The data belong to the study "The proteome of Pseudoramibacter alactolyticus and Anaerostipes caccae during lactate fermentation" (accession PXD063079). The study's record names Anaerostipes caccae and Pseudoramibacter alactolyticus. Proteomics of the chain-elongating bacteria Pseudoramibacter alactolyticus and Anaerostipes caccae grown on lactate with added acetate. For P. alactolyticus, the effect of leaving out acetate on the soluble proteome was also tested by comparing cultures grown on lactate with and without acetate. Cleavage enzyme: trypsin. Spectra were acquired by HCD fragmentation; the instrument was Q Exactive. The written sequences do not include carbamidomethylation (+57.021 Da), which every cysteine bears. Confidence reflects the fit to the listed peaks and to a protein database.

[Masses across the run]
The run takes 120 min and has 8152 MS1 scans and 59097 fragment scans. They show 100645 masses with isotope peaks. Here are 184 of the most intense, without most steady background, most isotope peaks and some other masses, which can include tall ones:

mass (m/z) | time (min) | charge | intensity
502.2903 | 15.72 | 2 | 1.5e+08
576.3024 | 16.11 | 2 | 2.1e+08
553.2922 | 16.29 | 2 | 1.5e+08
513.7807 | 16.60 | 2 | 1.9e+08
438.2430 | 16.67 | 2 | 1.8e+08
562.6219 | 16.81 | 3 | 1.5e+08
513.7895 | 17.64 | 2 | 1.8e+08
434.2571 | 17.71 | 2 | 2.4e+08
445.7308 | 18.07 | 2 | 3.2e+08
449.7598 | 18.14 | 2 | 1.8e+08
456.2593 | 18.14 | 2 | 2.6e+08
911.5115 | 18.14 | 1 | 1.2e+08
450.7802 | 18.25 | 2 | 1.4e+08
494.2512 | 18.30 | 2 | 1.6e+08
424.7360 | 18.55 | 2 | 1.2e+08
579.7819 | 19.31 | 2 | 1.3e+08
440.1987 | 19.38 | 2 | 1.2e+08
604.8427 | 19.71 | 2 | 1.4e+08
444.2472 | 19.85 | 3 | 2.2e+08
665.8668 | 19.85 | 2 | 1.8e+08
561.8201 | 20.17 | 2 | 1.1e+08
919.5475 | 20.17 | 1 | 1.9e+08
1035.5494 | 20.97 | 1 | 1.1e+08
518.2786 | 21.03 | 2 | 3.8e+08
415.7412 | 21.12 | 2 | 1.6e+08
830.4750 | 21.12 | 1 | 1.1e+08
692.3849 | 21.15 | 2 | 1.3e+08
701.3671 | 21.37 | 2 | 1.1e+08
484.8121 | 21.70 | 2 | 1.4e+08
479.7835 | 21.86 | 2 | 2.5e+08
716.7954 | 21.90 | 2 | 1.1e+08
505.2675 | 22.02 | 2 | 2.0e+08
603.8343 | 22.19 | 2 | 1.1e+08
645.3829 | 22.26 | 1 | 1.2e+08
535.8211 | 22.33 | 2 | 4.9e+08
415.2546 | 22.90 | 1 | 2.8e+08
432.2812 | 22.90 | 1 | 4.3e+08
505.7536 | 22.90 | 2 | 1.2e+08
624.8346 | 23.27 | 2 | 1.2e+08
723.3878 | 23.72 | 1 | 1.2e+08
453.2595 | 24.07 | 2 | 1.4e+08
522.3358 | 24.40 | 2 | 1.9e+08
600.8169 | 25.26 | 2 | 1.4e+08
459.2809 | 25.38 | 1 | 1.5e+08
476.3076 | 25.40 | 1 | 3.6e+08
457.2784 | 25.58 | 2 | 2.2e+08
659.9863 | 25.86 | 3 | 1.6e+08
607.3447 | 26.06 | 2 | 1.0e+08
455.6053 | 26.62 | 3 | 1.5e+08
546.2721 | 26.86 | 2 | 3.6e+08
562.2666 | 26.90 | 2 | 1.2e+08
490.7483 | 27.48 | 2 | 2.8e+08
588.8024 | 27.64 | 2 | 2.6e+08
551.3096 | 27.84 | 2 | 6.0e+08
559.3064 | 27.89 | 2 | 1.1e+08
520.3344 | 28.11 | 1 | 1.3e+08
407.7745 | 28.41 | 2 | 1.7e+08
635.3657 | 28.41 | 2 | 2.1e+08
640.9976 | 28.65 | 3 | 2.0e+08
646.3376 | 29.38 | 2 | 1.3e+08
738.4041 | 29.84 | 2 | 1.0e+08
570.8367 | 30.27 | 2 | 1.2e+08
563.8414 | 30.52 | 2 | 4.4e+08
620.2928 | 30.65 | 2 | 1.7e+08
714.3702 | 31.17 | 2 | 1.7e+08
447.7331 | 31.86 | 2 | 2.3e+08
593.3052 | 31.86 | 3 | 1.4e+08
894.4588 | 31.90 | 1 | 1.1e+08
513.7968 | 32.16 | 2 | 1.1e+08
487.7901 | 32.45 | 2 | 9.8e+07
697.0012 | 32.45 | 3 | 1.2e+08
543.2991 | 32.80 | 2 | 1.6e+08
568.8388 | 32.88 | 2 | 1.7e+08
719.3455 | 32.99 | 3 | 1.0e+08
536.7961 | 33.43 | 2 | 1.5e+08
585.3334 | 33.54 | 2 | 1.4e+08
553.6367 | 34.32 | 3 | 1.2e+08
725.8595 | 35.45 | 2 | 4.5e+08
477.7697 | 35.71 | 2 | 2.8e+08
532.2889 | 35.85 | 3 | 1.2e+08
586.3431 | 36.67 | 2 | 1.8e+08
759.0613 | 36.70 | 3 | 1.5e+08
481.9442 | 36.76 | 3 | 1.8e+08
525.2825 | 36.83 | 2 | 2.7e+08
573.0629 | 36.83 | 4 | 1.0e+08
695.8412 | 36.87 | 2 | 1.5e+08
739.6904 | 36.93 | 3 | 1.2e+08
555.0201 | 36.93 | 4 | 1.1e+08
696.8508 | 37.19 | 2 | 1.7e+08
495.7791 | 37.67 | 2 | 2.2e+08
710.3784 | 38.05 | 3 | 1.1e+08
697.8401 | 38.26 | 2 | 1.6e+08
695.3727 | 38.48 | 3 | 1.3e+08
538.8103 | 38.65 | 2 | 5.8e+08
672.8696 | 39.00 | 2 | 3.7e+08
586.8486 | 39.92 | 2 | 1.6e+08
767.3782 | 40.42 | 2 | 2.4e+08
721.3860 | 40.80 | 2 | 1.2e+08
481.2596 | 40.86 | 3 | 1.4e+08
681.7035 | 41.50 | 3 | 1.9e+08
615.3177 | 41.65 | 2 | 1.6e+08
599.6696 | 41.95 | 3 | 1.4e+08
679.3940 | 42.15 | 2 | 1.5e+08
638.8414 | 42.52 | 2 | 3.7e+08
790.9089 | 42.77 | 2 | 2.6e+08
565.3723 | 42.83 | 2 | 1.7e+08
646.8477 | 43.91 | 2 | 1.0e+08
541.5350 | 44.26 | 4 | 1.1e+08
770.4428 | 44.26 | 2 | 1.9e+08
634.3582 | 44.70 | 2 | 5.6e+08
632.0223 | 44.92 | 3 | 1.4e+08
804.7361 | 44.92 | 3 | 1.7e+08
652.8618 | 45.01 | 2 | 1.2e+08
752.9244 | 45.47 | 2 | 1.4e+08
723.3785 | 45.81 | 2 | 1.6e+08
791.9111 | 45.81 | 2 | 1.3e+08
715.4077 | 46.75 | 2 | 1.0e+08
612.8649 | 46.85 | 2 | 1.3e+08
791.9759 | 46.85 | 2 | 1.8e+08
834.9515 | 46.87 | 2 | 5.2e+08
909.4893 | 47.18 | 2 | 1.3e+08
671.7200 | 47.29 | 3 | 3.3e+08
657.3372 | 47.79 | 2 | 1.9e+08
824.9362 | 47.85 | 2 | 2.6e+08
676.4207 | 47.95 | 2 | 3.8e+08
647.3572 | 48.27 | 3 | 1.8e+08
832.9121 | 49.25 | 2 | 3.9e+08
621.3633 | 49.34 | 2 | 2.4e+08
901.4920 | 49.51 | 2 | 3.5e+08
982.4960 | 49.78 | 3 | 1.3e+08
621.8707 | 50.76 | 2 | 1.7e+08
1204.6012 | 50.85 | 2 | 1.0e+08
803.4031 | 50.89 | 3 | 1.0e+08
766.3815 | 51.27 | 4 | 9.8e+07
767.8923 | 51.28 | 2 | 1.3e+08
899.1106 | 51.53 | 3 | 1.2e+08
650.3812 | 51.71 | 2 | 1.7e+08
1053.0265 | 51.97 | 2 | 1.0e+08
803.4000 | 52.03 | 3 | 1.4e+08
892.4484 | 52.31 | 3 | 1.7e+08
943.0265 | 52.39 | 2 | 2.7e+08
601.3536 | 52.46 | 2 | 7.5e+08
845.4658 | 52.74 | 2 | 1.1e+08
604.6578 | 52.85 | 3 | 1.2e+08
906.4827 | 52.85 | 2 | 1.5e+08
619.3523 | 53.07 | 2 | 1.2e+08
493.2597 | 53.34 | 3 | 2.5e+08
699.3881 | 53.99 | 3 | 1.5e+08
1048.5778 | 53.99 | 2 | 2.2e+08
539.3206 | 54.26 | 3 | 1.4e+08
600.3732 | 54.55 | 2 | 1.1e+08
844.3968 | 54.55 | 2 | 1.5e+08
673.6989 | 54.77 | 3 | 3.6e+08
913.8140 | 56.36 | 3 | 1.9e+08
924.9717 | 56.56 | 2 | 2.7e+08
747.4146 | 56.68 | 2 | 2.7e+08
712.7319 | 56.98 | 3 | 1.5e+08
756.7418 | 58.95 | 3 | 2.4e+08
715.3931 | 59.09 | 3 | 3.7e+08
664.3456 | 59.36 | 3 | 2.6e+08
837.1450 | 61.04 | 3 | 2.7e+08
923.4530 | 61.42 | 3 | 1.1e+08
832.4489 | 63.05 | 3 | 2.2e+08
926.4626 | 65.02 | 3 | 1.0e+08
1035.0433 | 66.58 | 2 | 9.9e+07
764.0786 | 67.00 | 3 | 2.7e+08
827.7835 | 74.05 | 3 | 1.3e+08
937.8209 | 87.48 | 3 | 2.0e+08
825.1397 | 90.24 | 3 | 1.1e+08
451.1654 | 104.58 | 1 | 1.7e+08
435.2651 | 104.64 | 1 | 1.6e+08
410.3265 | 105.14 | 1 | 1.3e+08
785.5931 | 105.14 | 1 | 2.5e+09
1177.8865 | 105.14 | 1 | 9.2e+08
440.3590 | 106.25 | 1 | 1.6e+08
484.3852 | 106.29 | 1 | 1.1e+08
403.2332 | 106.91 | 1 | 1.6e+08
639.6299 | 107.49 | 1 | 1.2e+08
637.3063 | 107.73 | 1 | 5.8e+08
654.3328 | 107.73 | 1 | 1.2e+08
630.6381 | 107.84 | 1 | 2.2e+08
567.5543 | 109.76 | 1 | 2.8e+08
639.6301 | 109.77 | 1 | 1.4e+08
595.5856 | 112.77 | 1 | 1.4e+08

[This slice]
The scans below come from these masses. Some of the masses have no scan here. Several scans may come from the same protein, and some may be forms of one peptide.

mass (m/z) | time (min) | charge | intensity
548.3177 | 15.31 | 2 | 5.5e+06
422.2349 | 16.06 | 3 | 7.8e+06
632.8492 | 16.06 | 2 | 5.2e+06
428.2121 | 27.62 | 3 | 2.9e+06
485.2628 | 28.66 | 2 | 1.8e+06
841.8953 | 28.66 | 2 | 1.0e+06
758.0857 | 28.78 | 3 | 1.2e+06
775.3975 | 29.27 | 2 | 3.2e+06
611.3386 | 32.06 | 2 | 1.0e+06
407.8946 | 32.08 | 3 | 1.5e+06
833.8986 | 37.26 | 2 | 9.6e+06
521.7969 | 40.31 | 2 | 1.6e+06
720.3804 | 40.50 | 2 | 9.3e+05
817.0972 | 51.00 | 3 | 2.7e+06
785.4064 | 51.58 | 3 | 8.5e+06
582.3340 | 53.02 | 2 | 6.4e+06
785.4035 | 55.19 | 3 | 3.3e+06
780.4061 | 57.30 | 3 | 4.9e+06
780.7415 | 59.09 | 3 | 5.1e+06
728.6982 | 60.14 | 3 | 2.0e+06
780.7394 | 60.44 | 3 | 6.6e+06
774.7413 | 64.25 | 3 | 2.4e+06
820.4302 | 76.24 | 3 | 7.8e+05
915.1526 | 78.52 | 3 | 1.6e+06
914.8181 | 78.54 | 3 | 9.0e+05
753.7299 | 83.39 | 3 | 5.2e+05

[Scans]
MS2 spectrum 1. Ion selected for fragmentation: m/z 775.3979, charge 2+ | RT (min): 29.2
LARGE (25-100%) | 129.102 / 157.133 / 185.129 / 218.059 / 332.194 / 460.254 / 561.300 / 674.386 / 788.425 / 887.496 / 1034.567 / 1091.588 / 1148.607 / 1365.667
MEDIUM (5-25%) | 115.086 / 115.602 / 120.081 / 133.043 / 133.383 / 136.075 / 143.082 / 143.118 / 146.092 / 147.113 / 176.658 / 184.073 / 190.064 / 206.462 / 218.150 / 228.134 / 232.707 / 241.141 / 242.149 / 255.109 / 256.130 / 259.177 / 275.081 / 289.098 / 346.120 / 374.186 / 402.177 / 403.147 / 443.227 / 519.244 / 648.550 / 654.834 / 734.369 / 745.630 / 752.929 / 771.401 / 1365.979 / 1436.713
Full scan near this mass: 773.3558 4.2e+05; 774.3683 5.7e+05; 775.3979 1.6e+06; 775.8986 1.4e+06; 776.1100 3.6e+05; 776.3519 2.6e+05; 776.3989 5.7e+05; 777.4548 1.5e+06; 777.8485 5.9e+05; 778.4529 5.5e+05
Annotated peaks: 147.11 -> y(1) +K, 218.15 -> y(2) +A, 332.19 -> y(3) +N, 460.25 -> y(4) +Q, 561.30 -> y(5) +T, 674.39 -> y(6) +I, 788.43 -> y(7) +N, 887.50 -> y(8) +V, 1034.57 -> y(9) +F, 1091.59 -> y(10) +G, 1148.61 -> y(11) +G, 654.83 -> y(12)^2+ +C, 1365.67 -> y(13) +G, 1436.71 -> y(14) +A, 185.13 -> b(2) +IA, 242.15 -> b(3) +G, 402.18 -> b(4) +C, 129.10 -> y(1)-18, 443.23 -> y(4)-17, 771.40 -> y(7)-17, 157.13 -> a(2), 374.19 -> a(4), 190.06 -> int(GC-28), 218.06 -> int(GC), 228.13 -> int(NI), 275.08 -> int(GCG), 289.10 -> int(AGC), 346.12 -> int(AGCG), 120.08 -> Imm-F, 133.04 -> Imm-C(cam)
Interpretation: IAGCGGFVNITQNAK
Match confidence: near certain
Source protein: CoA transferase (ANACAC_03495, B0MIP0, Anaerostipes caccae)

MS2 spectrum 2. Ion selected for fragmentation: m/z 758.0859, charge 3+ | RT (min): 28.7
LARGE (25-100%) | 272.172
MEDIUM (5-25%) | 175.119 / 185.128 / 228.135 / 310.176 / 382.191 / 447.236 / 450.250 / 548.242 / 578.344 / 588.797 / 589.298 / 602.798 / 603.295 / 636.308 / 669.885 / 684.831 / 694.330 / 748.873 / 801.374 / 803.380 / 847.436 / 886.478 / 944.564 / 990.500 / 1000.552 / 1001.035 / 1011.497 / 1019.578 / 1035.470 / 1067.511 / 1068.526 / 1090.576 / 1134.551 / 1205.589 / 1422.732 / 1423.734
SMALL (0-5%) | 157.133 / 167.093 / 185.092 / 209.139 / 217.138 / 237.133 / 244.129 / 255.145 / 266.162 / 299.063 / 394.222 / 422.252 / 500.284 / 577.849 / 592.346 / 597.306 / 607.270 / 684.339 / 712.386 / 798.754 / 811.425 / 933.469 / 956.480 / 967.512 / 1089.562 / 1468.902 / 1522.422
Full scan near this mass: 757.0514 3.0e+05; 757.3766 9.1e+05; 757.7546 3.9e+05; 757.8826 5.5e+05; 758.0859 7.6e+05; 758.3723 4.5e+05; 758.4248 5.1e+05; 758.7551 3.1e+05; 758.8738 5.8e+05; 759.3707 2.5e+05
Annotated peaks: 175.12 -> y(1) +R, 272.17 -> y(2) +P, 933.47 -> y(8), 990.50 -> y(9) +G, 1089.56 -> y(10) +V, 185.13 -> b(2) +AI, 450.25 -> b(5) +AGH, 578.34 -> b(6) +K, 944.56 -> b(10), 669.89 -> b(14)^2+, 1000.55 -> b(20)^2+, 255.15 -> y(2)-17, 803.38 -> y(7)-17, 1422.73 -> y(13)-18, 1423.73 -> y(13)-17, 157.13 -> a(2), 422.25 -> a(5), 209.14 -> int(HV-28), 228.14 -> int(LN), 237.13 -> int(HV), 266.16 -> int(HK), 394.22 -> int(AGHK)
Interpretation: AIAGHKPGVITHVGLNTFADPR at M+1
Match confidence: very likely
Source protein: CoA transferase (ANACAC_03495, B0MIP0, Anaerostipes caccae)

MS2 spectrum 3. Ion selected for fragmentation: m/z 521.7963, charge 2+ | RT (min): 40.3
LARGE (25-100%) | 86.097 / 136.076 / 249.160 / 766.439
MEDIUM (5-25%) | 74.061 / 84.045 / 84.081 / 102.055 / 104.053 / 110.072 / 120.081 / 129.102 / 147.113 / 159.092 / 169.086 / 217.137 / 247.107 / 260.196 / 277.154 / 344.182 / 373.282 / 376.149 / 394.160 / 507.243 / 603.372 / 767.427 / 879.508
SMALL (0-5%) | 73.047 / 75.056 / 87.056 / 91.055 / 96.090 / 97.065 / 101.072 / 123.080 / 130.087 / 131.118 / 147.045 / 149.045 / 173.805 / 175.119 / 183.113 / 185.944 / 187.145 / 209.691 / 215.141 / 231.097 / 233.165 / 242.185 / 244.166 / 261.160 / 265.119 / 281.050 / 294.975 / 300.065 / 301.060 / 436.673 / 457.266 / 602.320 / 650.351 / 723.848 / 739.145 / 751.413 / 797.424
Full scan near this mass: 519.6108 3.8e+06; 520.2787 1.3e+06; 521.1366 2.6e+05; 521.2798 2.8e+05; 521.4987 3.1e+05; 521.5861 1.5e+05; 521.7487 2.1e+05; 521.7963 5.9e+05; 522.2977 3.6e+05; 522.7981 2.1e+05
Annotated peaks: 147.11 -> y(1) +K, 260.20 -> y(2) +L, 373.28 -> y(3) +L, 603.37 -> y(5) +TE, 766.44 -> y(6) +Y, 879.51 -> y(7) +L, 277.15 -> b(2) +YL, 129.10 -> y(1)-18, 130.09 -> y(1)-17, 242.19 -> y(2)-18, 249.16 -> a(2), 231.10 -> int(TE), 247.11 -> int(YT-18), 265.12 -> int(YT), 344.18 -> int(TEL), 376.15 -> int(YTE-18), 394.16 -> int(YTE), 457.27 -> int(TELL), 507.24 -> int(LYTE), 74.06 -> Imm-T, 84.05 -> Imm-E-18, 84.08 -> Imm-K-17, 86.10 -> Imm-L/I, 102.06 -> Imm-E, 136.08 -> Imm-Y
Interpretation: YLYTELLK
Match confidence: near certain
Source protein: TIGR00268 family protein (ANACAC_01940, B0MEE5, Anaerostipes caccae)

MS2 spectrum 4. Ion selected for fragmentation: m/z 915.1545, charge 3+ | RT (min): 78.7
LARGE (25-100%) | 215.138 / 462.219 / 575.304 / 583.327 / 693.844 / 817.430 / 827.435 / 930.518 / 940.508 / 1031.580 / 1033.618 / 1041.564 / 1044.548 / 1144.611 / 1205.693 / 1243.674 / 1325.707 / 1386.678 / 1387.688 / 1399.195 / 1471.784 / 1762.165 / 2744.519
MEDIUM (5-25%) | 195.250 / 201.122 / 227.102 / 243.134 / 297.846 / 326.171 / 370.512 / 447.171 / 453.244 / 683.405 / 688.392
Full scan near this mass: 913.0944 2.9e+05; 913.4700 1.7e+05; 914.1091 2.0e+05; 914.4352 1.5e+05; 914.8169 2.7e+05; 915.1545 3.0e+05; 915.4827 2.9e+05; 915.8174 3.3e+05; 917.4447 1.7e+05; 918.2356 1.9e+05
Annotated peaks: 462.22 -> y(4), 575.30 -> y(5) +L, 688.39 -> y(6) +I, 817.43 -> y(7) +E, 930.52 -> y(8) +I, 1144.61 -> y(10) +DV, 1243.67 -> y(11) +V, 1471.78 -> y(13) +DI, 243.13 -> b(2) +IE, 827.44 -> b(8), 940.51 -> b(9) +I, 1041.56 -> b(10) +T, 1386.68 -> b(13) +TED, 693.84 -> b(13)^2+, 215.14 -> a(2), 447.17 -> int(TTED), 1387.69 -> b(13) iso1
Interpretation: IEGGKLNDITTEDIVDVIEILGEEK at M+1
Match confidence: near certain
Source protein: CoA transferase (ANACAC_03495, B0MIP0, Anaerostipes caccae)

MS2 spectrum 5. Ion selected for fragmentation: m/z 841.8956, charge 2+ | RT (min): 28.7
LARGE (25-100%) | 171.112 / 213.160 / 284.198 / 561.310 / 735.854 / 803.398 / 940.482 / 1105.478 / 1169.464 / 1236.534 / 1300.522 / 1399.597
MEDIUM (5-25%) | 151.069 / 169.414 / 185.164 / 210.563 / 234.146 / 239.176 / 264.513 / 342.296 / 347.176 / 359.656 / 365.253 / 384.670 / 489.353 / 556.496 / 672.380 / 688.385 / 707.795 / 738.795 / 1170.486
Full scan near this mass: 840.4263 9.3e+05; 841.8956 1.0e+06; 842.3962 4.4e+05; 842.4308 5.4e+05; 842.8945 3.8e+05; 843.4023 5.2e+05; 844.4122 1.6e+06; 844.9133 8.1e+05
Annotated peaks: 234.15 -> y(2) +SK, 561.31 -> y(5) +PVM, 1300.52 -> y(12), 1399.60 -> y(13) +V, 171.11 -> b(2) +VA, 284.20 -> b(3) +I, 347.18 -> y(3)-18, 1236.53 -> y(12)-64, 365.25 -> b(4)-18, 185.16 -> int(IV-28), 213.16 -> int(IV)
Interpretation: VAIVMGSDSDM[Oxidation]PVMSK
Match confidence: very likely
Source protein: N5-carboxyaminoimidazole ribonucleotide mutase (purE, B0MGQ1, Anaerostipes caccae)

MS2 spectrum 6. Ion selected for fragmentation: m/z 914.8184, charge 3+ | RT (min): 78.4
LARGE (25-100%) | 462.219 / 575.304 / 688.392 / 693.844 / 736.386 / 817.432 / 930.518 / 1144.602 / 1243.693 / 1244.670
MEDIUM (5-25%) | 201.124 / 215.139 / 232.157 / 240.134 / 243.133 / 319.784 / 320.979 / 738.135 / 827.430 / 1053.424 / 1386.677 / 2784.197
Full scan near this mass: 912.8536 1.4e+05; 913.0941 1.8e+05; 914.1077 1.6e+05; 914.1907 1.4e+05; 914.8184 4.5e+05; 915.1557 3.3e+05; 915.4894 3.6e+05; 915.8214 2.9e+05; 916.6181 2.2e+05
Annotated peaks: 462.22 -> y(4), 575.30 -> y(5) +L, 688.39 -> y(6) +I, 817.43 -> y(7) +E, 930.52 -> y(8) +I, 1144.60 -> y(10) +DV, 1243.69 -> y(11) +V, 736.39 -> y(13)^2+ +DI, 243.13 -> b(2) +IE, 827.43 -> b(8), 1386.68 -> b(13), 693.84 -> b(13)^2+, 215.14 -> a(2)
Interpretation: IEGGKLNDITTEDIVDVIEILGEEK
Match confidence: very likely
Source protein: CoA transferase (ANACAC_03495, B0MIP0, Anaerostipes caccae)

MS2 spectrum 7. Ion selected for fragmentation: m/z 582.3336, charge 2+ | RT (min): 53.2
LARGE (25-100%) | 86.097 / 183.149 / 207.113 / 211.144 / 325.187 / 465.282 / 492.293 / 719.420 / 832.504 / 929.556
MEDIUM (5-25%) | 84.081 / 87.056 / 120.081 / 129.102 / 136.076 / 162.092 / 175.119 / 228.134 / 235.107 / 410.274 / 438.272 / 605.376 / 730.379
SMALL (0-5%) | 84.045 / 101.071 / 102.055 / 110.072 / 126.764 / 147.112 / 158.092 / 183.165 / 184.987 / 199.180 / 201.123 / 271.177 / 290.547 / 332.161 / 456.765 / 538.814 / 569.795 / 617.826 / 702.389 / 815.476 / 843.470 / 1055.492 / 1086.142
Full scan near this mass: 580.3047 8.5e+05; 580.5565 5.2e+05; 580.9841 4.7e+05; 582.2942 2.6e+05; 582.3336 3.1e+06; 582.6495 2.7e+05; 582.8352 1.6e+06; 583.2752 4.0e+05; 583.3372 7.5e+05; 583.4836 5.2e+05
Annotated peaks: 175.12 -> y(1) +R, 492.29 -> y(4) +GFI, 605.38 -> y(5) +I, 719.42 -> y(6) +N, 832.50 -> y(7) +L, 929.56 -> y(8) +P, 465.28 -> y(8)^2+, 538.81 -> y(9)^2+ +F, 235.11 -> b(2) +SF, 332.16 -> b(3) +P, 158.09 -> y(1)-17, 271.18 -> y(2)-17, 702.39 -> y(6)-17, 815.48 -> y(7)-17, 456.77 -> y(8)-17^2+, 207.11 -> a(2), 183.15 -> int(PL-28), 211.14 -> int(PL), 228.13 -> int(LN), 325.19 -> int(PLN), 438.27 -> int(PLNI), 86.10 -> Imm-L/I, 87.06 -> Imm-N, 120.08 -> Imm-F
Interpretation: SFPLNIGFIR
Match confidence: near certain
Source protein: CoA transferase (ANACAC_03495, B0MIP0, Anaerostipes caccae)

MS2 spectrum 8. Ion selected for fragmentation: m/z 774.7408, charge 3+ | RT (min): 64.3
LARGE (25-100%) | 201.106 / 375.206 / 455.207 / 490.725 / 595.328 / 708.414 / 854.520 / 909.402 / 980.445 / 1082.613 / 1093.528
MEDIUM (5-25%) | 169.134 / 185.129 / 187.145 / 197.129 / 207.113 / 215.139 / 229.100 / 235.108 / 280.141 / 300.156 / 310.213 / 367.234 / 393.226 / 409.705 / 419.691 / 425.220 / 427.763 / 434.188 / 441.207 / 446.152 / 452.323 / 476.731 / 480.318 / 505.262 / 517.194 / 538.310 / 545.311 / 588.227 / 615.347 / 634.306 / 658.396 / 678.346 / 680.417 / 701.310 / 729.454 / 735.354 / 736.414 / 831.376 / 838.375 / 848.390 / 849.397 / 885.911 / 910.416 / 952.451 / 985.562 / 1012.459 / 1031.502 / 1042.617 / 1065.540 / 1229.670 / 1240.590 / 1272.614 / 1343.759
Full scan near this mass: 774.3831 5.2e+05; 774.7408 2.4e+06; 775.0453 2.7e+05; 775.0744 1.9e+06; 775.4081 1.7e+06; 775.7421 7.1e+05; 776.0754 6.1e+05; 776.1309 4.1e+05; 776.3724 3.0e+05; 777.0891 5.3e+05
Annotated peaks: 375.21 -> y(3) +PMK, 545.31 -> y(5) +GI, 658.40 -> y(6) +I, 854.52 -> y(8) +PV, 427.76 -> y(8)^2+, 985.56 -> y(9) +M, 1082.61 -> y(10) +P, 1229.67 -> y(11) +F, 615.35 -> y(11)^2+, 280.14 -> b(3) +AAH, 393.23 -> b(4) +L, 678.35 -> b(7) +PGM, 838.38 -> b(8) +C, 419.69 -> b(8)^2+, 909.40 -> b(9) +A, 455.21 -> b(9)^2+, 980.45 -> b(10) +A, 490.73 -> b(10)^2+, 1093.53 -> b(11) +L, 1240.59 -> b(12) +F, 952.45 -> a(10), 1065.54 -> a(11), 169.13 -> int(PV-28), 185.13 -> int(AL), 197.13 -> int(PV), 201.11 -> int(PM-28), 229.10 -> int(PM), 310.21 -> int(PVI), 367.23 -> int(PVIG), 425.22 -> int(PMPV), 446.15 -> int(PGMC), 480.32 -> int(PVIGI), 517.19 -> int(PGMCA), 538.31 -> int(PMPVI), 588.23 -> int(PGMCAA), 595.33 -> int(PMPVIG)
Interpretation: AAHLPGMCAALFPMPVIGIPMK
Match confidence: near certain
Source protein: N5-carboxyaminoimidazole ribonucleotide mutase (purE, B0MGQ1, Anaerostipes caccae)

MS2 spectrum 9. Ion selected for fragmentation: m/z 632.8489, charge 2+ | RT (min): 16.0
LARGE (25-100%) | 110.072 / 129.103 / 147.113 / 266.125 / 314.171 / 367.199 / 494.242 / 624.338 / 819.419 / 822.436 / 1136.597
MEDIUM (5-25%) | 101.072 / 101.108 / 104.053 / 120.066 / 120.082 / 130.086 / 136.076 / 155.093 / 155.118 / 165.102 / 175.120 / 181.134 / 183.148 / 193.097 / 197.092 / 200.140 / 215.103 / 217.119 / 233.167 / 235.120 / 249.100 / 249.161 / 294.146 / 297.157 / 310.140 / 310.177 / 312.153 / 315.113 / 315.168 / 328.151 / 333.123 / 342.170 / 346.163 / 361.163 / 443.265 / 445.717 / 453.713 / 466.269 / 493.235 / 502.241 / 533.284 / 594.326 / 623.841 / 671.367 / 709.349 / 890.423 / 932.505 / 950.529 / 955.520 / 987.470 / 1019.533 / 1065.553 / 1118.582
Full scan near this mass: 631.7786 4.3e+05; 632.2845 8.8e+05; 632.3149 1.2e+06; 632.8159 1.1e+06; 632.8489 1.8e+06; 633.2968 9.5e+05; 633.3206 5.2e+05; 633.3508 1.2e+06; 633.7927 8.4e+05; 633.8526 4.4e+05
Annotated peaks: 147.11 -> y(1) +K, 310.18 -> y(2) +Y, 367.20 -> y(3) +G, 466.27 -> y(4) +V, 594.33 -> y(5) +Q, 709.35 -> y(6) +D, 822.44 -> y(7) +L, 950.53 -> y(8) +K, 1065.55 -> y(9) +D, 533.28 -> y(9)^2+, 1136.60 -> y(10) +A, 200.14 -> b(2) +KA, 315.17 -> b(3) +D, 443.27 -> b(4) +K, 671.37 -> b(6) +LD, 955.52 -> b(9) +QVG, 1118.58 -> b(10) +Y, 129.10 -> y(1)-18, 130.09 -> y(1)-17, 932.51 -> y(8)-18, 297.16 -> b(3)-18, 101.11 -> a(1), 623.84 -> precursor-18^2+, 624.34 -> precursor-17^2+, 101.07 -> Imm-Q, 136.08 -> Imm-Y
Interpretation: KADKLDQVGYK
Match confidence: near certain
Source protein: N5-carboxyaminoimidazole ribonucleotide mutase (purE, B0MGQ1, Anaerostipes caccae)

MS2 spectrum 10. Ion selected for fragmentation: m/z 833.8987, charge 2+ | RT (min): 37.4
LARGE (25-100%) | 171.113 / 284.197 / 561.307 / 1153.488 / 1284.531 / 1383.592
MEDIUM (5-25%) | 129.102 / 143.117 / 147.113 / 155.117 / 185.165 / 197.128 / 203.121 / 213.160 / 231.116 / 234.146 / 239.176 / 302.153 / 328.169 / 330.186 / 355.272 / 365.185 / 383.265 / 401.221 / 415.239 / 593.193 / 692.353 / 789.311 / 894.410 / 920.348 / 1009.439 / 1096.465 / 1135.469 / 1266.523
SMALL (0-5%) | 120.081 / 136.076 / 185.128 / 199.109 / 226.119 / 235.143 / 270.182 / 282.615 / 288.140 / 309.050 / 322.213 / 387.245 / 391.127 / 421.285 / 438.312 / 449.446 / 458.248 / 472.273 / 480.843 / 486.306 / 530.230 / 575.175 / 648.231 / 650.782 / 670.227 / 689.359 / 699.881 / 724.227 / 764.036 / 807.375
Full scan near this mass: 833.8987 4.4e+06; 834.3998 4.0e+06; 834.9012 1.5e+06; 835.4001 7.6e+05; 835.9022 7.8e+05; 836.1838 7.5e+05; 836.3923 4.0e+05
Relative to scan 5, this peptide measures about 15.99 Da lighter. Recurring here: that scan's b(2), b(3), y(2) and y(5). Shifted by that mass: scan 5's y(12) to 1284.53, y(13) to 1383.59.
Annotated peaks: 147.11 -> y(1) +K, 234.15 -> y(2) +S, 365.19 -> y(3) +M, 561.31 -> y(5) +PV, 692.35 -> y(6) +M, 807.38 -> y(7) +D, 894.41 -> y(8) +S, 1009.44 -> y(9) +D, 1096.47 -> y(10) +S, 1153.49 -> y(11) +G, 1284.53 -> y(12) +M, 1383.59 -> y(13) +V, 171.11 -> b(2) +VA, 284.20 -> b(3) +I, 383.27 -> b(4) +V, 129.10 -> y(1)-18, 1135.47 -> y(11)-18, 1266.52 -> y(12)-18, 143.12 -> a(2), 355.27 -> a(4), 185.13 -> int(AI), 185.17 -> int(IV-28), 197.13 -> int(PV), 203.12 -> int(VM-28), 213.16 -> int(IV), 231.12 -> int(VM), 288.14 -> int(VMG), 328.17 -> int(MPV), 391.13 -> int(MGSD), 401.22 -> int(IVMG), 415.24 -> int(AIVM)
Interpretation: VAIVMGSDSDMPVMSK
Match confidence: near certain
Source protein: N5-carboxyaminoimidazole ribonucleotide mutase (purE, B0MGQ1, Anaerostipes caccae)

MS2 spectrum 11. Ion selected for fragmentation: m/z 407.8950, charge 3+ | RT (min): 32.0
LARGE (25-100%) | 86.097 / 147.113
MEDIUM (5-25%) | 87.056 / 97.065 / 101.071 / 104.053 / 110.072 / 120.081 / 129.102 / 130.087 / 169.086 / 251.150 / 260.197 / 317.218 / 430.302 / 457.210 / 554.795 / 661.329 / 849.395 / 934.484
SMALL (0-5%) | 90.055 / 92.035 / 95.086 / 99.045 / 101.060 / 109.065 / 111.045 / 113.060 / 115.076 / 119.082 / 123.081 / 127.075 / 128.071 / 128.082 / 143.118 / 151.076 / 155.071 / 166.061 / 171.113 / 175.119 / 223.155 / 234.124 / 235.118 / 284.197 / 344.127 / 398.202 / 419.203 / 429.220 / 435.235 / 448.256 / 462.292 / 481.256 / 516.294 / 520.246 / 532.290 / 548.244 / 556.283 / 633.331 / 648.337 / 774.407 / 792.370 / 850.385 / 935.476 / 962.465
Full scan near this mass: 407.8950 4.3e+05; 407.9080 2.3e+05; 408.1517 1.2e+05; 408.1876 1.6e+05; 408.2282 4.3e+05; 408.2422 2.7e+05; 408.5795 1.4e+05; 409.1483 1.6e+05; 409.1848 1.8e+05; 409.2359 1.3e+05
Annotated peaks: 147.11 -> y(1) +K, 260.20 -> y(2) +L, 317.22 -> y(3) +G, 448.26 -> y(4) +M, 481.26 -> y(8)^2+, 554.80 -> y(9)^2+ +F, 532.29 -> b(4), 661.33 -> b(5) +E, 774.41 -> b(6) +L, 962.47 -> b(8) +MG, 129.10 -> y(1)-18, 130.09 -> y(1)-17, 633.33 -> a(5), 934.48 -> a(8), 143.12 -> int(GL-28), 171.11 -> int(GL), 419.20 -> int(FRD), 548.24 -> int(FRDE), 86.10 -> Imm-L/I, 104.05 -> Imm-M, 120.08 -> Imm-F
Interpretation: IFRDELMGLK
Match confidence: near certain
Source protein: CoA transferase (ANACAC_03495, B0MIP0, Anaerostipes caccae)

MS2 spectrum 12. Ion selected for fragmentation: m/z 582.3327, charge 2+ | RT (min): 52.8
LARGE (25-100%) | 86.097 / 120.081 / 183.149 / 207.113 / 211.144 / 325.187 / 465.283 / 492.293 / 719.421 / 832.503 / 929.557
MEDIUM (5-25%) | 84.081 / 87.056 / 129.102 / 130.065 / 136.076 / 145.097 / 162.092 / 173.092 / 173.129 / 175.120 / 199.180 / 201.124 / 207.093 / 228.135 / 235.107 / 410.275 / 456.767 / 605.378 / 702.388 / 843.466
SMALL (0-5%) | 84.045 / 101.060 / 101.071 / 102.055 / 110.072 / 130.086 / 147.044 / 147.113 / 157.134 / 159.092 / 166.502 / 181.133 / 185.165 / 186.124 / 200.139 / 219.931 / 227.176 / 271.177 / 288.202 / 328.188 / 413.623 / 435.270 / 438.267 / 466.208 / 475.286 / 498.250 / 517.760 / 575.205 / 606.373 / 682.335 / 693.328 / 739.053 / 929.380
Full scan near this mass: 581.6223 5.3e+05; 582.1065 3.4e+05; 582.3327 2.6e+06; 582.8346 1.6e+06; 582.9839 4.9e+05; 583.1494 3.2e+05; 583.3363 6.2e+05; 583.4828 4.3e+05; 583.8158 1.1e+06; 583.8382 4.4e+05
Same precursor as scan 7 and at about the same time. Recurring here: that scan's b(2), y(1), y(4), y(5), y(6), y(7), y(8) and y(8)^2+.
Annotated peaks: 175.12 -> y(1) +R, 288.20 -> y(2) +I, 435.27 -> y(3) +F, 492.29 -> y(4) +G, 605.38 -> y(5) +I, 719.42 -> y(6) +N, 832.50 -> y(7) +L, 929.56 -> y(8) +P, 465.28 -> y(8)^2+, 235.11 -> b(2) +SF, 271.18 -> y(2)-17, 702.39 -> y(6)-17, 456.77 -> y(8)-17^2+, 207.11 -> a(2), 183.15 -> int(PL-28), 200.14 -> int(LN-28), 211.14 -> int(PL), 228.14 -> int(LN), 325.19 -> int(PLN), 86.10 -> Imm-L/I, 87.06 -> Imm-N, 120.08 -> Imm-F
Interpretation: SFPLNIGFIR
Match confidence: near certain
Source protein: CoA transferase (ANACAC_03495, B0MIP0, Anaerostipes caccae)

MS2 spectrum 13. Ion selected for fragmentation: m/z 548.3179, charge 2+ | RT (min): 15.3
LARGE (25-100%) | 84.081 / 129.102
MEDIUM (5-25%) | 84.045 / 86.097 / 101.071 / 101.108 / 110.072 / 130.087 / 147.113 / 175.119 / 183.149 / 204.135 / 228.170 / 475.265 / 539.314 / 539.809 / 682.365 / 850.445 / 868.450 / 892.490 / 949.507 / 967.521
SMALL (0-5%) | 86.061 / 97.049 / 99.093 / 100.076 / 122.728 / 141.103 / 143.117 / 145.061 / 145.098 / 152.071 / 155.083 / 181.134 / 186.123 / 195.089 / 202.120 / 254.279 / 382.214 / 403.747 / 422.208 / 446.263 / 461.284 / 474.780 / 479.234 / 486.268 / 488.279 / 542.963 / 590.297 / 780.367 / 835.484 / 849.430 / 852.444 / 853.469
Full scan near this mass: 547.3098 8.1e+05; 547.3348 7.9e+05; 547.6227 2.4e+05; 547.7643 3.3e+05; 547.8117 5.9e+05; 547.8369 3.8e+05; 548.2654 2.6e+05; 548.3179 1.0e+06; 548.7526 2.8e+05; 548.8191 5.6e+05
Annotated peaks: 147.11 -> y(1) +K, 868.45 -> y(8), 967.52 -> y(9) +V, 228.17 -> b(2) +KV, 949.51 -> b(9), 475.27 -> b(9)^2+, 129.10 -> y(1)-18, 130.09 -> y(1)-17, 850.45 -> y(8)-18, 101.11 -> a(1), 539.31 -> precursor-18^2+, 539.81 -> precursor-17^2+, 479.23 -> int(FTMV), 84.08 -> Imm-K-17
Interpretation: KVAAFTMVTK
Match confidence: long shot
Source protein: TIGR00268 family protein (ANACAC_01940, B0MEE5, Anaerostipes caccae), if the peptide is right

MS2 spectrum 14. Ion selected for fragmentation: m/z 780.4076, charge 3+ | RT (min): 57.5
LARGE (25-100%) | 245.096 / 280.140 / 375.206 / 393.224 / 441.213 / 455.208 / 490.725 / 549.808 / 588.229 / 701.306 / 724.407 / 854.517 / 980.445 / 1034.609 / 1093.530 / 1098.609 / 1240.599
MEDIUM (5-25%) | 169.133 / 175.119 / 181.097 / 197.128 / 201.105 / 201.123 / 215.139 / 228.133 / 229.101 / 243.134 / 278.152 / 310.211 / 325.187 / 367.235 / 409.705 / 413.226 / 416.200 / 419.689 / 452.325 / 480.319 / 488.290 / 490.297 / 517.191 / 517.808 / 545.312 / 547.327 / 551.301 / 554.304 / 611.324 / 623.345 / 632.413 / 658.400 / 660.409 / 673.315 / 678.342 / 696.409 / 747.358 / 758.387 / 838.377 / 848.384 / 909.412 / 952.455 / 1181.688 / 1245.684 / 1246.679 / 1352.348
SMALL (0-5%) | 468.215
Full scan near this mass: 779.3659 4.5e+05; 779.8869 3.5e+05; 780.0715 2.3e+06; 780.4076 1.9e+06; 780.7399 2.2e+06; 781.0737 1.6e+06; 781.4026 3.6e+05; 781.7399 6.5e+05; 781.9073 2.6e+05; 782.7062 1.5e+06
Annotated peaks: 278.15 -> y(2) +MK, 375.21 -> y(3) +P, 488.29 -> y(4) +I, 545.31 -> y(5) +G, 658.40 -> y(6) +I, 854.52 -> y(8) +PV, 1098.61 -> y(10) +PM[Oxidation], 549.81 -> y(10)^2+, 1245.68 -> y(11) +F, 623.35 -> y(11)^2+, 280.14 -> b(3) +AAH, 393.22 -> b(4) +L, 678.34 -> b(7) +PGM, 838.38 -> b(8) +C, 419.69 -> b(8)^2+, 909.41 -> b(9) +A, 455.21 -> b(9)^2+, 980.45 -> b(10) +A, 490.73 -> b(10)^2+, 1093.53 -> b(11) +L, 1240.60 -> b(12) +F, 1034.61 -> y(10)-64, 517.81 -> y(10)-64^2+, 952.46 -> a(10), 169.13 -> int(PV-28), 197.13 -> int(PV), 201.11 -> int(PM-28), 229.10 -> int(PM), 245.10 -> int(PM[Oxidation]), 310.21 -> int(PVI), 367.24 -> int(PVIG), 416.20 -> int(CAAL), 480.32 -> int(PVIGI), 517.19 -> int(PGMCA), 554.30 -> int(PM[Oxidation]PVI), 588.23 -> int(PGMCAA), 611.32 -> int(PM[Oxidation]PVIG), 1246.68 -> y(11) iso1
Interpretation: AAHLPGMCAALFPM[Oxidation]PVIGIPMK at M+1
Match confidence: very likely
Other candidates: AAHLPGMCAALFP[Oxidation]MPVIGIPMK at M+1 [long shot]
Source protein: N5-carboxyaminoimidazole ribonucleotide mutase (purE, B0MGQ1, Anaerostipes caccae)

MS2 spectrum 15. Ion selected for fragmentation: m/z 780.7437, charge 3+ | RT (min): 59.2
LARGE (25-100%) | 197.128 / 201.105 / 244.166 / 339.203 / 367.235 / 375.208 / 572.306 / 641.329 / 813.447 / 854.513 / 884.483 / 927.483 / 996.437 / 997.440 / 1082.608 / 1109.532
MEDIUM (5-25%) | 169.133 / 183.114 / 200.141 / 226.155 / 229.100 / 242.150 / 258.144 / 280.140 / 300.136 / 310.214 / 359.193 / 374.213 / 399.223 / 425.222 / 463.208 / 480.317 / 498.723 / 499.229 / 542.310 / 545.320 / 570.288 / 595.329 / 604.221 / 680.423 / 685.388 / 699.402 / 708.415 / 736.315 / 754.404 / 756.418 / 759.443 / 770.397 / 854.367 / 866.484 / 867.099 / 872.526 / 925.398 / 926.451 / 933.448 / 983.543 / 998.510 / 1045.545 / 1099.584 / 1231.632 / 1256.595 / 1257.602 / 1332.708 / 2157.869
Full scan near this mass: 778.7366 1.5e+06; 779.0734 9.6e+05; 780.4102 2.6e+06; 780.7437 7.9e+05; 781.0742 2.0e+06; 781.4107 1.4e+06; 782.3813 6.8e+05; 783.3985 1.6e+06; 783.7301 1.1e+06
Annotated peaks: 375.21 -> y(3) +PMK, 545.32 -> y(5) +GI, 854.51 -> y(8) +PVI, 1082.61 -> y(10) +PM, 280.14 -> b(3) +AAH, 854.37 -> b(8), 925.40 -> b(9) +A, 463.21 -> b(9)^2+, 996.44 -> b(10) +A, 498.72 -> b(10)^2+, 1109.53 -> b(11) +L, 1256.60 -> b(12) +F, 310.21 -> int(PVI), 367.24 -> int(PVIG), 425.22 -> int(PMPV), 480.32 -> int(PVIGI), 595.33 -> int(PMPVIG), 604.22 -> int(P[Oxidation]GMCAA), 499.23 -> b(10)^2+ iso1, 997.44 -> b(10) iso1, 1257.60 -> b(12) iso1
Interpretation: AAHLP[Oxidation]GMCAALFPMPVIGIPMK at M+2
Match confidence: toss-up
Other candidates: AAHLPGM[Oxidation]CAALFPMPVIGIPMK at M+2 [long shot]
Source protein: N5-carboxyaminoimidazole ribonucleotide mutase (purE, B0MGQ1, Anaerostipes caccae)

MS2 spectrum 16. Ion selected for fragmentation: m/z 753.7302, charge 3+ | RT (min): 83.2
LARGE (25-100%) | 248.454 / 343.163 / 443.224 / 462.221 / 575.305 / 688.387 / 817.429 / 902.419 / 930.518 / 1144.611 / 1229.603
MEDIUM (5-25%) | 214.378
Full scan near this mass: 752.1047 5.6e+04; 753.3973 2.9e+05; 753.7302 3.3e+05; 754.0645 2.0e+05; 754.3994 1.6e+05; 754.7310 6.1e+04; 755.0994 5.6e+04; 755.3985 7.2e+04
Annotated peaks: 462.22 -> y(4), 575.31 -> y(5) +L, 688.39 -> y(6) +I, 817.43 -> y(7) +E, 930.52 -> y(8) +I, 1144.61 -> y(10) +DV, 343.16 -> b(3) +LND, 902.42 -> b(8), 1229.60 -> b(11) +IVD
Interpretation: LNDITTEDIVDVIEILGEEK at M+1
Match confidence: very likely
Source protein: CoA transferase (ANACAC_03495, B0MIP0, Anaerostipes caccae)

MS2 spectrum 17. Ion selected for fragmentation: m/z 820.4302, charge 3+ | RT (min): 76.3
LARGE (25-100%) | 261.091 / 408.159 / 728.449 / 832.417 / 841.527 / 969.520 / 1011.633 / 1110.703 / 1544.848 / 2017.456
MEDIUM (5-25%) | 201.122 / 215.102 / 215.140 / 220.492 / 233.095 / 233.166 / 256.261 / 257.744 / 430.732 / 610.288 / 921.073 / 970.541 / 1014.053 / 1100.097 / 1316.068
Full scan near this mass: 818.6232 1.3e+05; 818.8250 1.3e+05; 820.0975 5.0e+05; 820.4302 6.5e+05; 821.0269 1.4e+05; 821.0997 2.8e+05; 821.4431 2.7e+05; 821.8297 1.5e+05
Annotated peaks: nothing assigned
Interpretation: no confident match

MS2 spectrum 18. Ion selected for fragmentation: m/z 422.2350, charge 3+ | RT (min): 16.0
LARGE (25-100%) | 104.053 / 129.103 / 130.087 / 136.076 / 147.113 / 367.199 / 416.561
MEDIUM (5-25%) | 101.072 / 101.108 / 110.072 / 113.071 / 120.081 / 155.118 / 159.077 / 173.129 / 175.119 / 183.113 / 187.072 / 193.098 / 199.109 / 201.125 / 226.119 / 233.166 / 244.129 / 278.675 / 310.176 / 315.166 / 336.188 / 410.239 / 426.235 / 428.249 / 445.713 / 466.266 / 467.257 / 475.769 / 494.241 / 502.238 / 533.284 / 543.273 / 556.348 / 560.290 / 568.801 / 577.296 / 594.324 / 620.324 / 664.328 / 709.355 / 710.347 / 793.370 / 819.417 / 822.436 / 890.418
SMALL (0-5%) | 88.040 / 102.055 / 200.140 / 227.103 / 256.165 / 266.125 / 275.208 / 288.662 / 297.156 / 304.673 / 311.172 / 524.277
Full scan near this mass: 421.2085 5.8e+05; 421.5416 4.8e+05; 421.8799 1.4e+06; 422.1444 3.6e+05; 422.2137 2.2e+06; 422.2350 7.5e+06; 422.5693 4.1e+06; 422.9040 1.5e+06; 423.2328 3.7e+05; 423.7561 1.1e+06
Same neutral mass as scan 9, at another charge and at about the same time. The peaks in common include that scan's y(1), y(2), y(3), y(4), y(5), y(6), y(7) and y(9)^2+.
Annotated peaks: 147.11 -> y(1) +K, 310.18 -> y(2) +Y, 367.20 -> y(3) +G, 466.27 -> y(4) +V, 594.32 -> y(5) +Q, 709.36 -> y(6) +D, 822.44 -> y(7) +L, 475.77 -> y(8)^2+ +K, 533.28 -> y(9)^2+ +D, 568.80 -> y(10)^2+ +A, 200.14 -> b(2) +KA, 315.17 -> b(3) +D, 556.35 -> b(5) +KL, 278.68 -> b(5)^2+, 336.19 -> b(6)^2+ +D, 129.10 -> y(1)-18, 130.09 -> y(1)-17, 577.30 -> y(5)-17, 467.26 -> y(8)-17^2+, 524.28 -> y(9)-18^2+, 560.29 -> y(10)-17^2+, 183.11 -> b(2)-17, 297.16 -> b(3)-18, 426.24 -> b(4)-17, 101.11 -> a(1), 416.56 -> precursor-17^3+, 159.08 -> int(AD-28), 187.07 -> int(AD), 244.13 -> int(DK), 428.25 -> int(ADKL), 88.04 -> Imm-D, 101.07 -> Imm-Q, 136.08 -> Imm-Y
Interpretation: KADKLDQVGYK
Match confidence: near certain
Source protein: N5-carboxyaminoimidazole ribonucleotide mutase (purE, B0MGQ1, Anaerostipes caccae)

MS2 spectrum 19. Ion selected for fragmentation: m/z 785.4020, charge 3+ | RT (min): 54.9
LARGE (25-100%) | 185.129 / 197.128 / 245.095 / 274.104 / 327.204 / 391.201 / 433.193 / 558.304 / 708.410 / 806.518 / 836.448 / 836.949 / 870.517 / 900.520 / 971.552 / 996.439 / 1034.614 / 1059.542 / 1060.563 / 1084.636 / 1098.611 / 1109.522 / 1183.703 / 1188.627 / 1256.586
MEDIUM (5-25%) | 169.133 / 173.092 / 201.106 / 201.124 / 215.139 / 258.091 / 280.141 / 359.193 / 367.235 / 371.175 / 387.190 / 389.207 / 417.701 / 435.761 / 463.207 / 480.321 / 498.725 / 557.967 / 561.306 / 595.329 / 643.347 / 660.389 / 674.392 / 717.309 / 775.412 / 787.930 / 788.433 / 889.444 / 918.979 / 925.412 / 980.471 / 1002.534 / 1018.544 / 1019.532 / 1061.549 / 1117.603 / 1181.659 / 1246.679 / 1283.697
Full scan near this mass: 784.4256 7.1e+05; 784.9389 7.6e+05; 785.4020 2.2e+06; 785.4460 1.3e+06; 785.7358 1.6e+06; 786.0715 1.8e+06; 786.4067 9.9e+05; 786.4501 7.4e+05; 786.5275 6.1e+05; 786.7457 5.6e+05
Annotated peaks: 391.20 -> y(3) +PM[Oxidation]K, 561.31 -> y(5) +GI, 674.39 -> y(6) +I, 870.52 -> y(8) +PV, 435.76 -> y(8)^2+, 1098.61 -> y(10) +PM, 280.14 -> b(3) +AAH, 925.41 -> b(9), 463.21 -> b(9)^2+, 996.44 -> b(10) +A, 498.73 -> b(10)^2+, 1109.52 -> b(11) +L, 1256.59 -> b(12) +F, 327.20 -> y(3)-64, 806.52 -> y(8)-64, 1034.61 -> y(10)-64, 367.24 -> int(PVIG), 480.32 -> int(PVIGI), 595.33 -> int(PMPVIG)
Interpretation: AAHLPGM[Oxidation]CAALFPMPVIGIPM[Oxidation]K
Match confidence: very likely
Source protein: N5-carboxyaminoimidazole ribonucleotide mutase (purE, B0MGQ1, Anaerostipes caccae)
Looks chimeric with: GTDIVLADGVAALGGLK, 2+, precursor 785.45. Ions: 274.10 -> b(3), 387.19 -> b(4), 900.52 -> y(10), 971.55 -> y(11), 1084.64 -> y(12), 1183.70 -> y(13)

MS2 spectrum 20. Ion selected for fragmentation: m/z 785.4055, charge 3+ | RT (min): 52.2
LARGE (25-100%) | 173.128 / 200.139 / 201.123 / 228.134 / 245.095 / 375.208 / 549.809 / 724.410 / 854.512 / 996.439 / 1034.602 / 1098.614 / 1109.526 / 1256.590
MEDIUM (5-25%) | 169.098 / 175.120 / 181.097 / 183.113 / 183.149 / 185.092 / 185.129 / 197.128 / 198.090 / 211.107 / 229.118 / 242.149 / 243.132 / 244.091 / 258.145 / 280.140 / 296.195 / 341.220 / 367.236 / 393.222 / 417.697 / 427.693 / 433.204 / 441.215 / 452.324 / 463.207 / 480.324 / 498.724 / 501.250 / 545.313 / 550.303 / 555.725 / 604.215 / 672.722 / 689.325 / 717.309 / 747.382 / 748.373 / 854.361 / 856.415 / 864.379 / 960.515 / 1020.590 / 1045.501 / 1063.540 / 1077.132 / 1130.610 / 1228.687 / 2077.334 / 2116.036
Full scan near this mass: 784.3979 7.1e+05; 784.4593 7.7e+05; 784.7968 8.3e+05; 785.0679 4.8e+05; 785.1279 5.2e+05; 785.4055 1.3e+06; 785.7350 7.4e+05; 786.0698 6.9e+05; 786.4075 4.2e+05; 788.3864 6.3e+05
The same precursor as scan 19, but 3 min earlier. A modification may sit on another residue here, which would move the fragments between the two sites. Recurring here: that scan's b(3), b(9)^2+, b(10), b(10)^2+, b(11), b(12) and y(10).
Annotated peaks: 375.21 -> y(3) +PMK, 545.31 -> y(5) +GI, 854.51 -> y(8) +PVI, 1098.61 -> y(10) +PM[Oxidation], 549.81 -> y(10)^2+, 280.14 -> b(3) +AAH, 393.22 -> b(4) +L, 854.36 -> b(8), 427.69 -> b(8)^2+, 463.21 -> b(9)^2+ +A, 996.44 -> b(10) +A, 498.72 -> b(10)^2+, 1109.53 -> b(11) +L, 1256.59 -> b(12) +F, 367.24 -> int(PVIG), 441.22 -> int(PM[Oxidation]PV)
Interpretation: AAHLPGM[Oxidation]CAALFPM[Oxidation]PVIGIPMK
Match confidence: very likely
Source protein: N5-carboxyaminoimidazole ribonucleotide mutase (purE, B0MGQ1, Anaerostipes caccae)

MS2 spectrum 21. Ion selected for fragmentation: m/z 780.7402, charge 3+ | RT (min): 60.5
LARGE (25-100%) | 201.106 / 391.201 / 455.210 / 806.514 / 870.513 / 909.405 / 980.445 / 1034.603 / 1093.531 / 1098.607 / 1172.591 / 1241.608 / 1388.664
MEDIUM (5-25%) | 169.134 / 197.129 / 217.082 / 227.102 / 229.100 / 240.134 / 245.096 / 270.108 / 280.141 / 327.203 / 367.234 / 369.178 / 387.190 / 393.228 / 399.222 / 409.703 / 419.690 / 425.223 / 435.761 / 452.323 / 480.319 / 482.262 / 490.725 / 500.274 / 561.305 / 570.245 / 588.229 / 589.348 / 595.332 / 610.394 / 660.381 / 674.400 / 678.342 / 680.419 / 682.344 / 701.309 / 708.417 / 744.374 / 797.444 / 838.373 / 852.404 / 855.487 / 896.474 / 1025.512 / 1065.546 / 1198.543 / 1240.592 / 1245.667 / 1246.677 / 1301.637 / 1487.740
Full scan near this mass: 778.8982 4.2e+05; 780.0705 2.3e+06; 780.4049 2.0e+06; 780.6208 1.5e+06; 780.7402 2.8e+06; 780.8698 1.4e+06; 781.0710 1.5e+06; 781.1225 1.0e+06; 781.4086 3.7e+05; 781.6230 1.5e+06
Annotated peaks: 391.20 -> y(3) +PM[Oxidation]K, 561.31 -> y(5) +GI, 674.40 -> y(6) +I, 870.51 -> y(8) +PV, 435.76 -> y(8)^2+, 1098.61 -> y(10) +PM, 1245.67 -> y(11) +F, 280.14 -> b(3) +AAH, 393.23 -> b(4) +L, 678.34 -> b(7) +PGM, 838.37 -> b(8) +C, 419.69 -> b(8)^2+, 909.41 -> b(9) +A, 455.21 -> b(9)^2+, 980.45 -> b(10) +A, 490.73 -> b(10)^2+, 1093.53 -> b(11) +L, 1240.59 -> b(12) +F, 327.20 -> y(3)-64, 610.39 -> y(6)-64, 806.51 -> y(8)-64, 1034.60 -> y(10)-64, 169.13 -> int(PV-28), 197.13 -> int(PV), 201.11 -> int(PM-28), 229.10 -> int(PM), 245.10 -> int(PM[Oxidation]), 367.23 -> int(PVIG), 425.22 -> int(PMPV), 480.32 -> int(PVIGI), 588.23 -> int(PGMCAA), 595.33 -> int(PMPVIG), 1246.68 -> y(11) iso1
Interpretation: AAHLPGMCAALFPMPVIGIPM[Oxidation]K at M+2
Match confidence: very likely
Other candidates: AAHLPGMCAALFPMPVIGIP[Oxidation]MK at M+2 [long shot]
Source protein: N5-carboxyaminoimidazole ribonucleotide mutase (purE, B0MGQ1, Anaerostipes caccae)

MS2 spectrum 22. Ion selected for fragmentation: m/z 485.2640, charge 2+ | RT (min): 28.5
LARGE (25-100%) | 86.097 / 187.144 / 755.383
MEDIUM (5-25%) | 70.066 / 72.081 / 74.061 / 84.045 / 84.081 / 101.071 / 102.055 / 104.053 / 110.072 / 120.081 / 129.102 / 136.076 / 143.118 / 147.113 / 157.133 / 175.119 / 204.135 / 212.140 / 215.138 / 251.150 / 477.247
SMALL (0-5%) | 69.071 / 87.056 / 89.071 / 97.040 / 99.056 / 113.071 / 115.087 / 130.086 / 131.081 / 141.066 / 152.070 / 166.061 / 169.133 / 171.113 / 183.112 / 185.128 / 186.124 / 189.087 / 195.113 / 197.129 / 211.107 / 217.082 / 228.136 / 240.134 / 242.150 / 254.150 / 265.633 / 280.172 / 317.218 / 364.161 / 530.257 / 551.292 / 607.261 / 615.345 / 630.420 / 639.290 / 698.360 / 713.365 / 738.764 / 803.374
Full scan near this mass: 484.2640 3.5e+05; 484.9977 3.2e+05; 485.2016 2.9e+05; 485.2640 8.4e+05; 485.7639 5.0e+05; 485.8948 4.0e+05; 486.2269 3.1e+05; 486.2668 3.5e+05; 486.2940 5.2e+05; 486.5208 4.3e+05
Annotated peaks: 175.12 -> y(1) +R, 551.29 -> y(4) +YNV, 698.36 -> y(5) +F, 755.38 -> y(6) +G, 215.14 -> b(2) +TL, 197.13 -> b(2)-18, 254.15 -> b(3)-18, 74.06 -> a(1), 187.14 -> a(2), 143.12 -> int(LG-28), 171.11 -> int(LG), 72.08 -> Imm-V, 86.10 -> Imm-L/I, 87.06 -> Imm-N, 120.08 -> Imm-F, 136.08 -> Imm-Y
Interpretation: TLGFYNVR
Match confidence: very likely
Source protein: TIGR00268 family protein (ANACAC_01940, B0MEE5, Anaerostipes caccae)

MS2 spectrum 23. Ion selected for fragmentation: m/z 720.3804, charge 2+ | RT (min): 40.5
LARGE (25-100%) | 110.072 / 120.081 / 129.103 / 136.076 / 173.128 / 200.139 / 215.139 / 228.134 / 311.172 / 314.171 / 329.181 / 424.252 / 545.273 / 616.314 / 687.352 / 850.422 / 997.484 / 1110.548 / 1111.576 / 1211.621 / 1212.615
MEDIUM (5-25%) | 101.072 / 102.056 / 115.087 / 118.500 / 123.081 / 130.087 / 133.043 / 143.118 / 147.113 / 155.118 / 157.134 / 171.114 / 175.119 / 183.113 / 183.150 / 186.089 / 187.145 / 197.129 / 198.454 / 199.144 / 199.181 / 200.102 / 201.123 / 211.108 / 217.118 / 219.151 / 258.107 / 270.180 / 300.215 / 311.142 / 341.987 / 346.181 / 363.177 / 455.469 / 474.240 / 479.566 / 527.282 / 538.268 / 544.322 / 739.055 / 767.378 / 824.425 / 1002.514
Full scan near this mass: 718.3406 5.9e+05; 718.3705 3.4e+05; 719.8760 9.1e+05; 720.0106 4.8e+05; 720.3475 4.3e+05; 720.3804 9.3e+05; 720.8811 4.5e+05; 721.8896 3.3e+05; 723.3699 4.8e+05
Annotated peaks: 175.12 -> y(1) +R, 346.18 -> y(3) +GN, 474.24 -> y(4) +Q, 545.27 -> y(5) +A, 616.31 -> y(6) +A, 687.35 -> y(7) +A, 850.42 -> y(8) +Y, 997.48 -> y(9) +F, 1110.55 -> y(10) +L, 1211.62 -> y(11) +T, 228.13 -> b(2) +NL, 329.18 -> b(3) +T, 211.11 -> b(2)-17, 311.17 -> b(3)-18, 424.25 -> b(4)-18, 200.14 -> a(2), 187.15 -> int(LT-28), 197.13 -> int(LT-18), 200.10 -> int(AQ), 215.14 -> int(LT), 101.07 -> Imm-Q, 120.08 -> Imm-F, 136.08 -> Imm-Y, 1212.62 -> y(11) iso1
Interpretation: NLTLFYAAAQGNR at M+1
Match confidence: near certain
Source protein: CoA transferase (ANACAC_03495, B0MIP0, Anaerostipes caccae)

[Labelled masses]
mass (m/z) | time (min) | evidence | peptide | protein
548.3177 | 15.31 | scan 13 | KVAAFTMVTK (only a guess) | TIGR00268 family protein (B0MEE5), if the peptide is right
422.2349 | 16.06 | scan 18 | KADKLDQVGYK | purE
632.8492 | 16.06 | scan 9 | KADKLDQVGYK | purE
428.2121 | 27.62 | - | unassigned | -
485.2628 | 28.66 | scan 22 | TLGFYNVR | TIGR00268 family protein (B0MEE5)
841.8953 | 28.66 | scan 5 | VAIVMGSDSDM[Oxidation]PVMSK | purE
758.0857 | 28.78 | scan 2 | AIAGHKPGVITHVGLNTFADPR at M+1 | CoA transferase (B0MIP0)
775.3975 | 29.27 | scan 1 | IAGCGGFVNITQNAK | CoA transferase (B0MIP0)
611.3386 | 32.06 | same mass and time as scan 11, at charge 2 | IFRDELMGLK | CoA transferase (B0MIP0)
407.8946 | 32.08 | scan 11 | IFRDELMGLK | CoA transferase (B0MIP0)
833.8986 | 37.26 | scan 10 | VAIVMGSDSDMPVMSK | purE
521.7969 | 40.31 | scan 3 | YLYTELLK | TIGR00268 family protein (B0MEE5)
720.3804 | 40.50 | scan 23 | NLTLFYAAAQGNR at M+1 | CoA transferase (B0MIP0)
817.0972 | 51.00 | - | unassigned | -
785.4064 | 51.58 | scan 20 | AAHLPGM[Oxidation]CAALFPM[Oxidation]PVIGIPMK | purE
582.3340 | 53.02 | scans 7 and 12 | SFPLNIGFIR | CoA transferase (B0MIP0)
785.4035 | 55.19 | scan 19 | AAHLPGM[Oxidation]CAALFPMPVIGIPM[Oxidation]K | purE
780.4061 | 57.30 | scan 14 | AAHLPGMCAALFPM[Oxidation]PVIGIPMK at M+1 (site uncertain) | purE
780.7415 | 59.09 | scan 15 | AAHLP[Oxidation]GMCAALFPMPVIGIPMK at M+2 (site uncertain) | purE
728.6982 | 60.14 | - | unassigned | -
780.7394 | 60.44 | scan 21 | AAHLPGMCAALFPMPVIGIPM[Oxidation]K at M+2 (site uncertain) | purE
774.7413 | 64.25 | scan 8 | AAHLPGMCAALFPMPVIGIPMK | purE
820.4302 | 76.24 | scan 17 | unassigned | -
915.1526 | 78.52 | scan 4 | IEGGKLNDITTEDIVDVIEILGEEK at M+1 | CoA transferase (B0MIP0)
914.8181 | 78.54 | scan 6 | IEGGKLNDITTEDIVDVIEILGEEK | CoA transferase (B0MIP0)
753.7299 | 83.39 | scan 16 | LNDITTEDIVDVIEILGEEK at M+1 | CoA transferase (B0MIP0)

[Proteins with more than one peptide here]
- Scans 1, 2, 4, 6, 7, 11, 12, 16 and 23: 7 peptides of CoA transferase (ANACAC_03495, B0MIP0, Anaerostipes caccae). These scans cover residues 52-64, 117-163, 168-177, 388-402 and 508-517 of its 519 residues.
- Scans 3 and 22: 2 peptides of TIGR00268 family protein (ANACAC_01940, B0MEE5, Anaerostipes caccae). These scans cover residues 107-114 and 209-216 of its 277 residues. Scan 13 may belong here too.
- Scans 5, 8, 9, 10, 14, 15, 18, 19, 20 and 21: 3 peptides of N5-carboxyaminoimidazole ribonucleotide mutase (purE, B0MGQ1, Anaerostipes caccae). These scans cover residues 21-36, 84-105 and 171-181 of its 184 residues.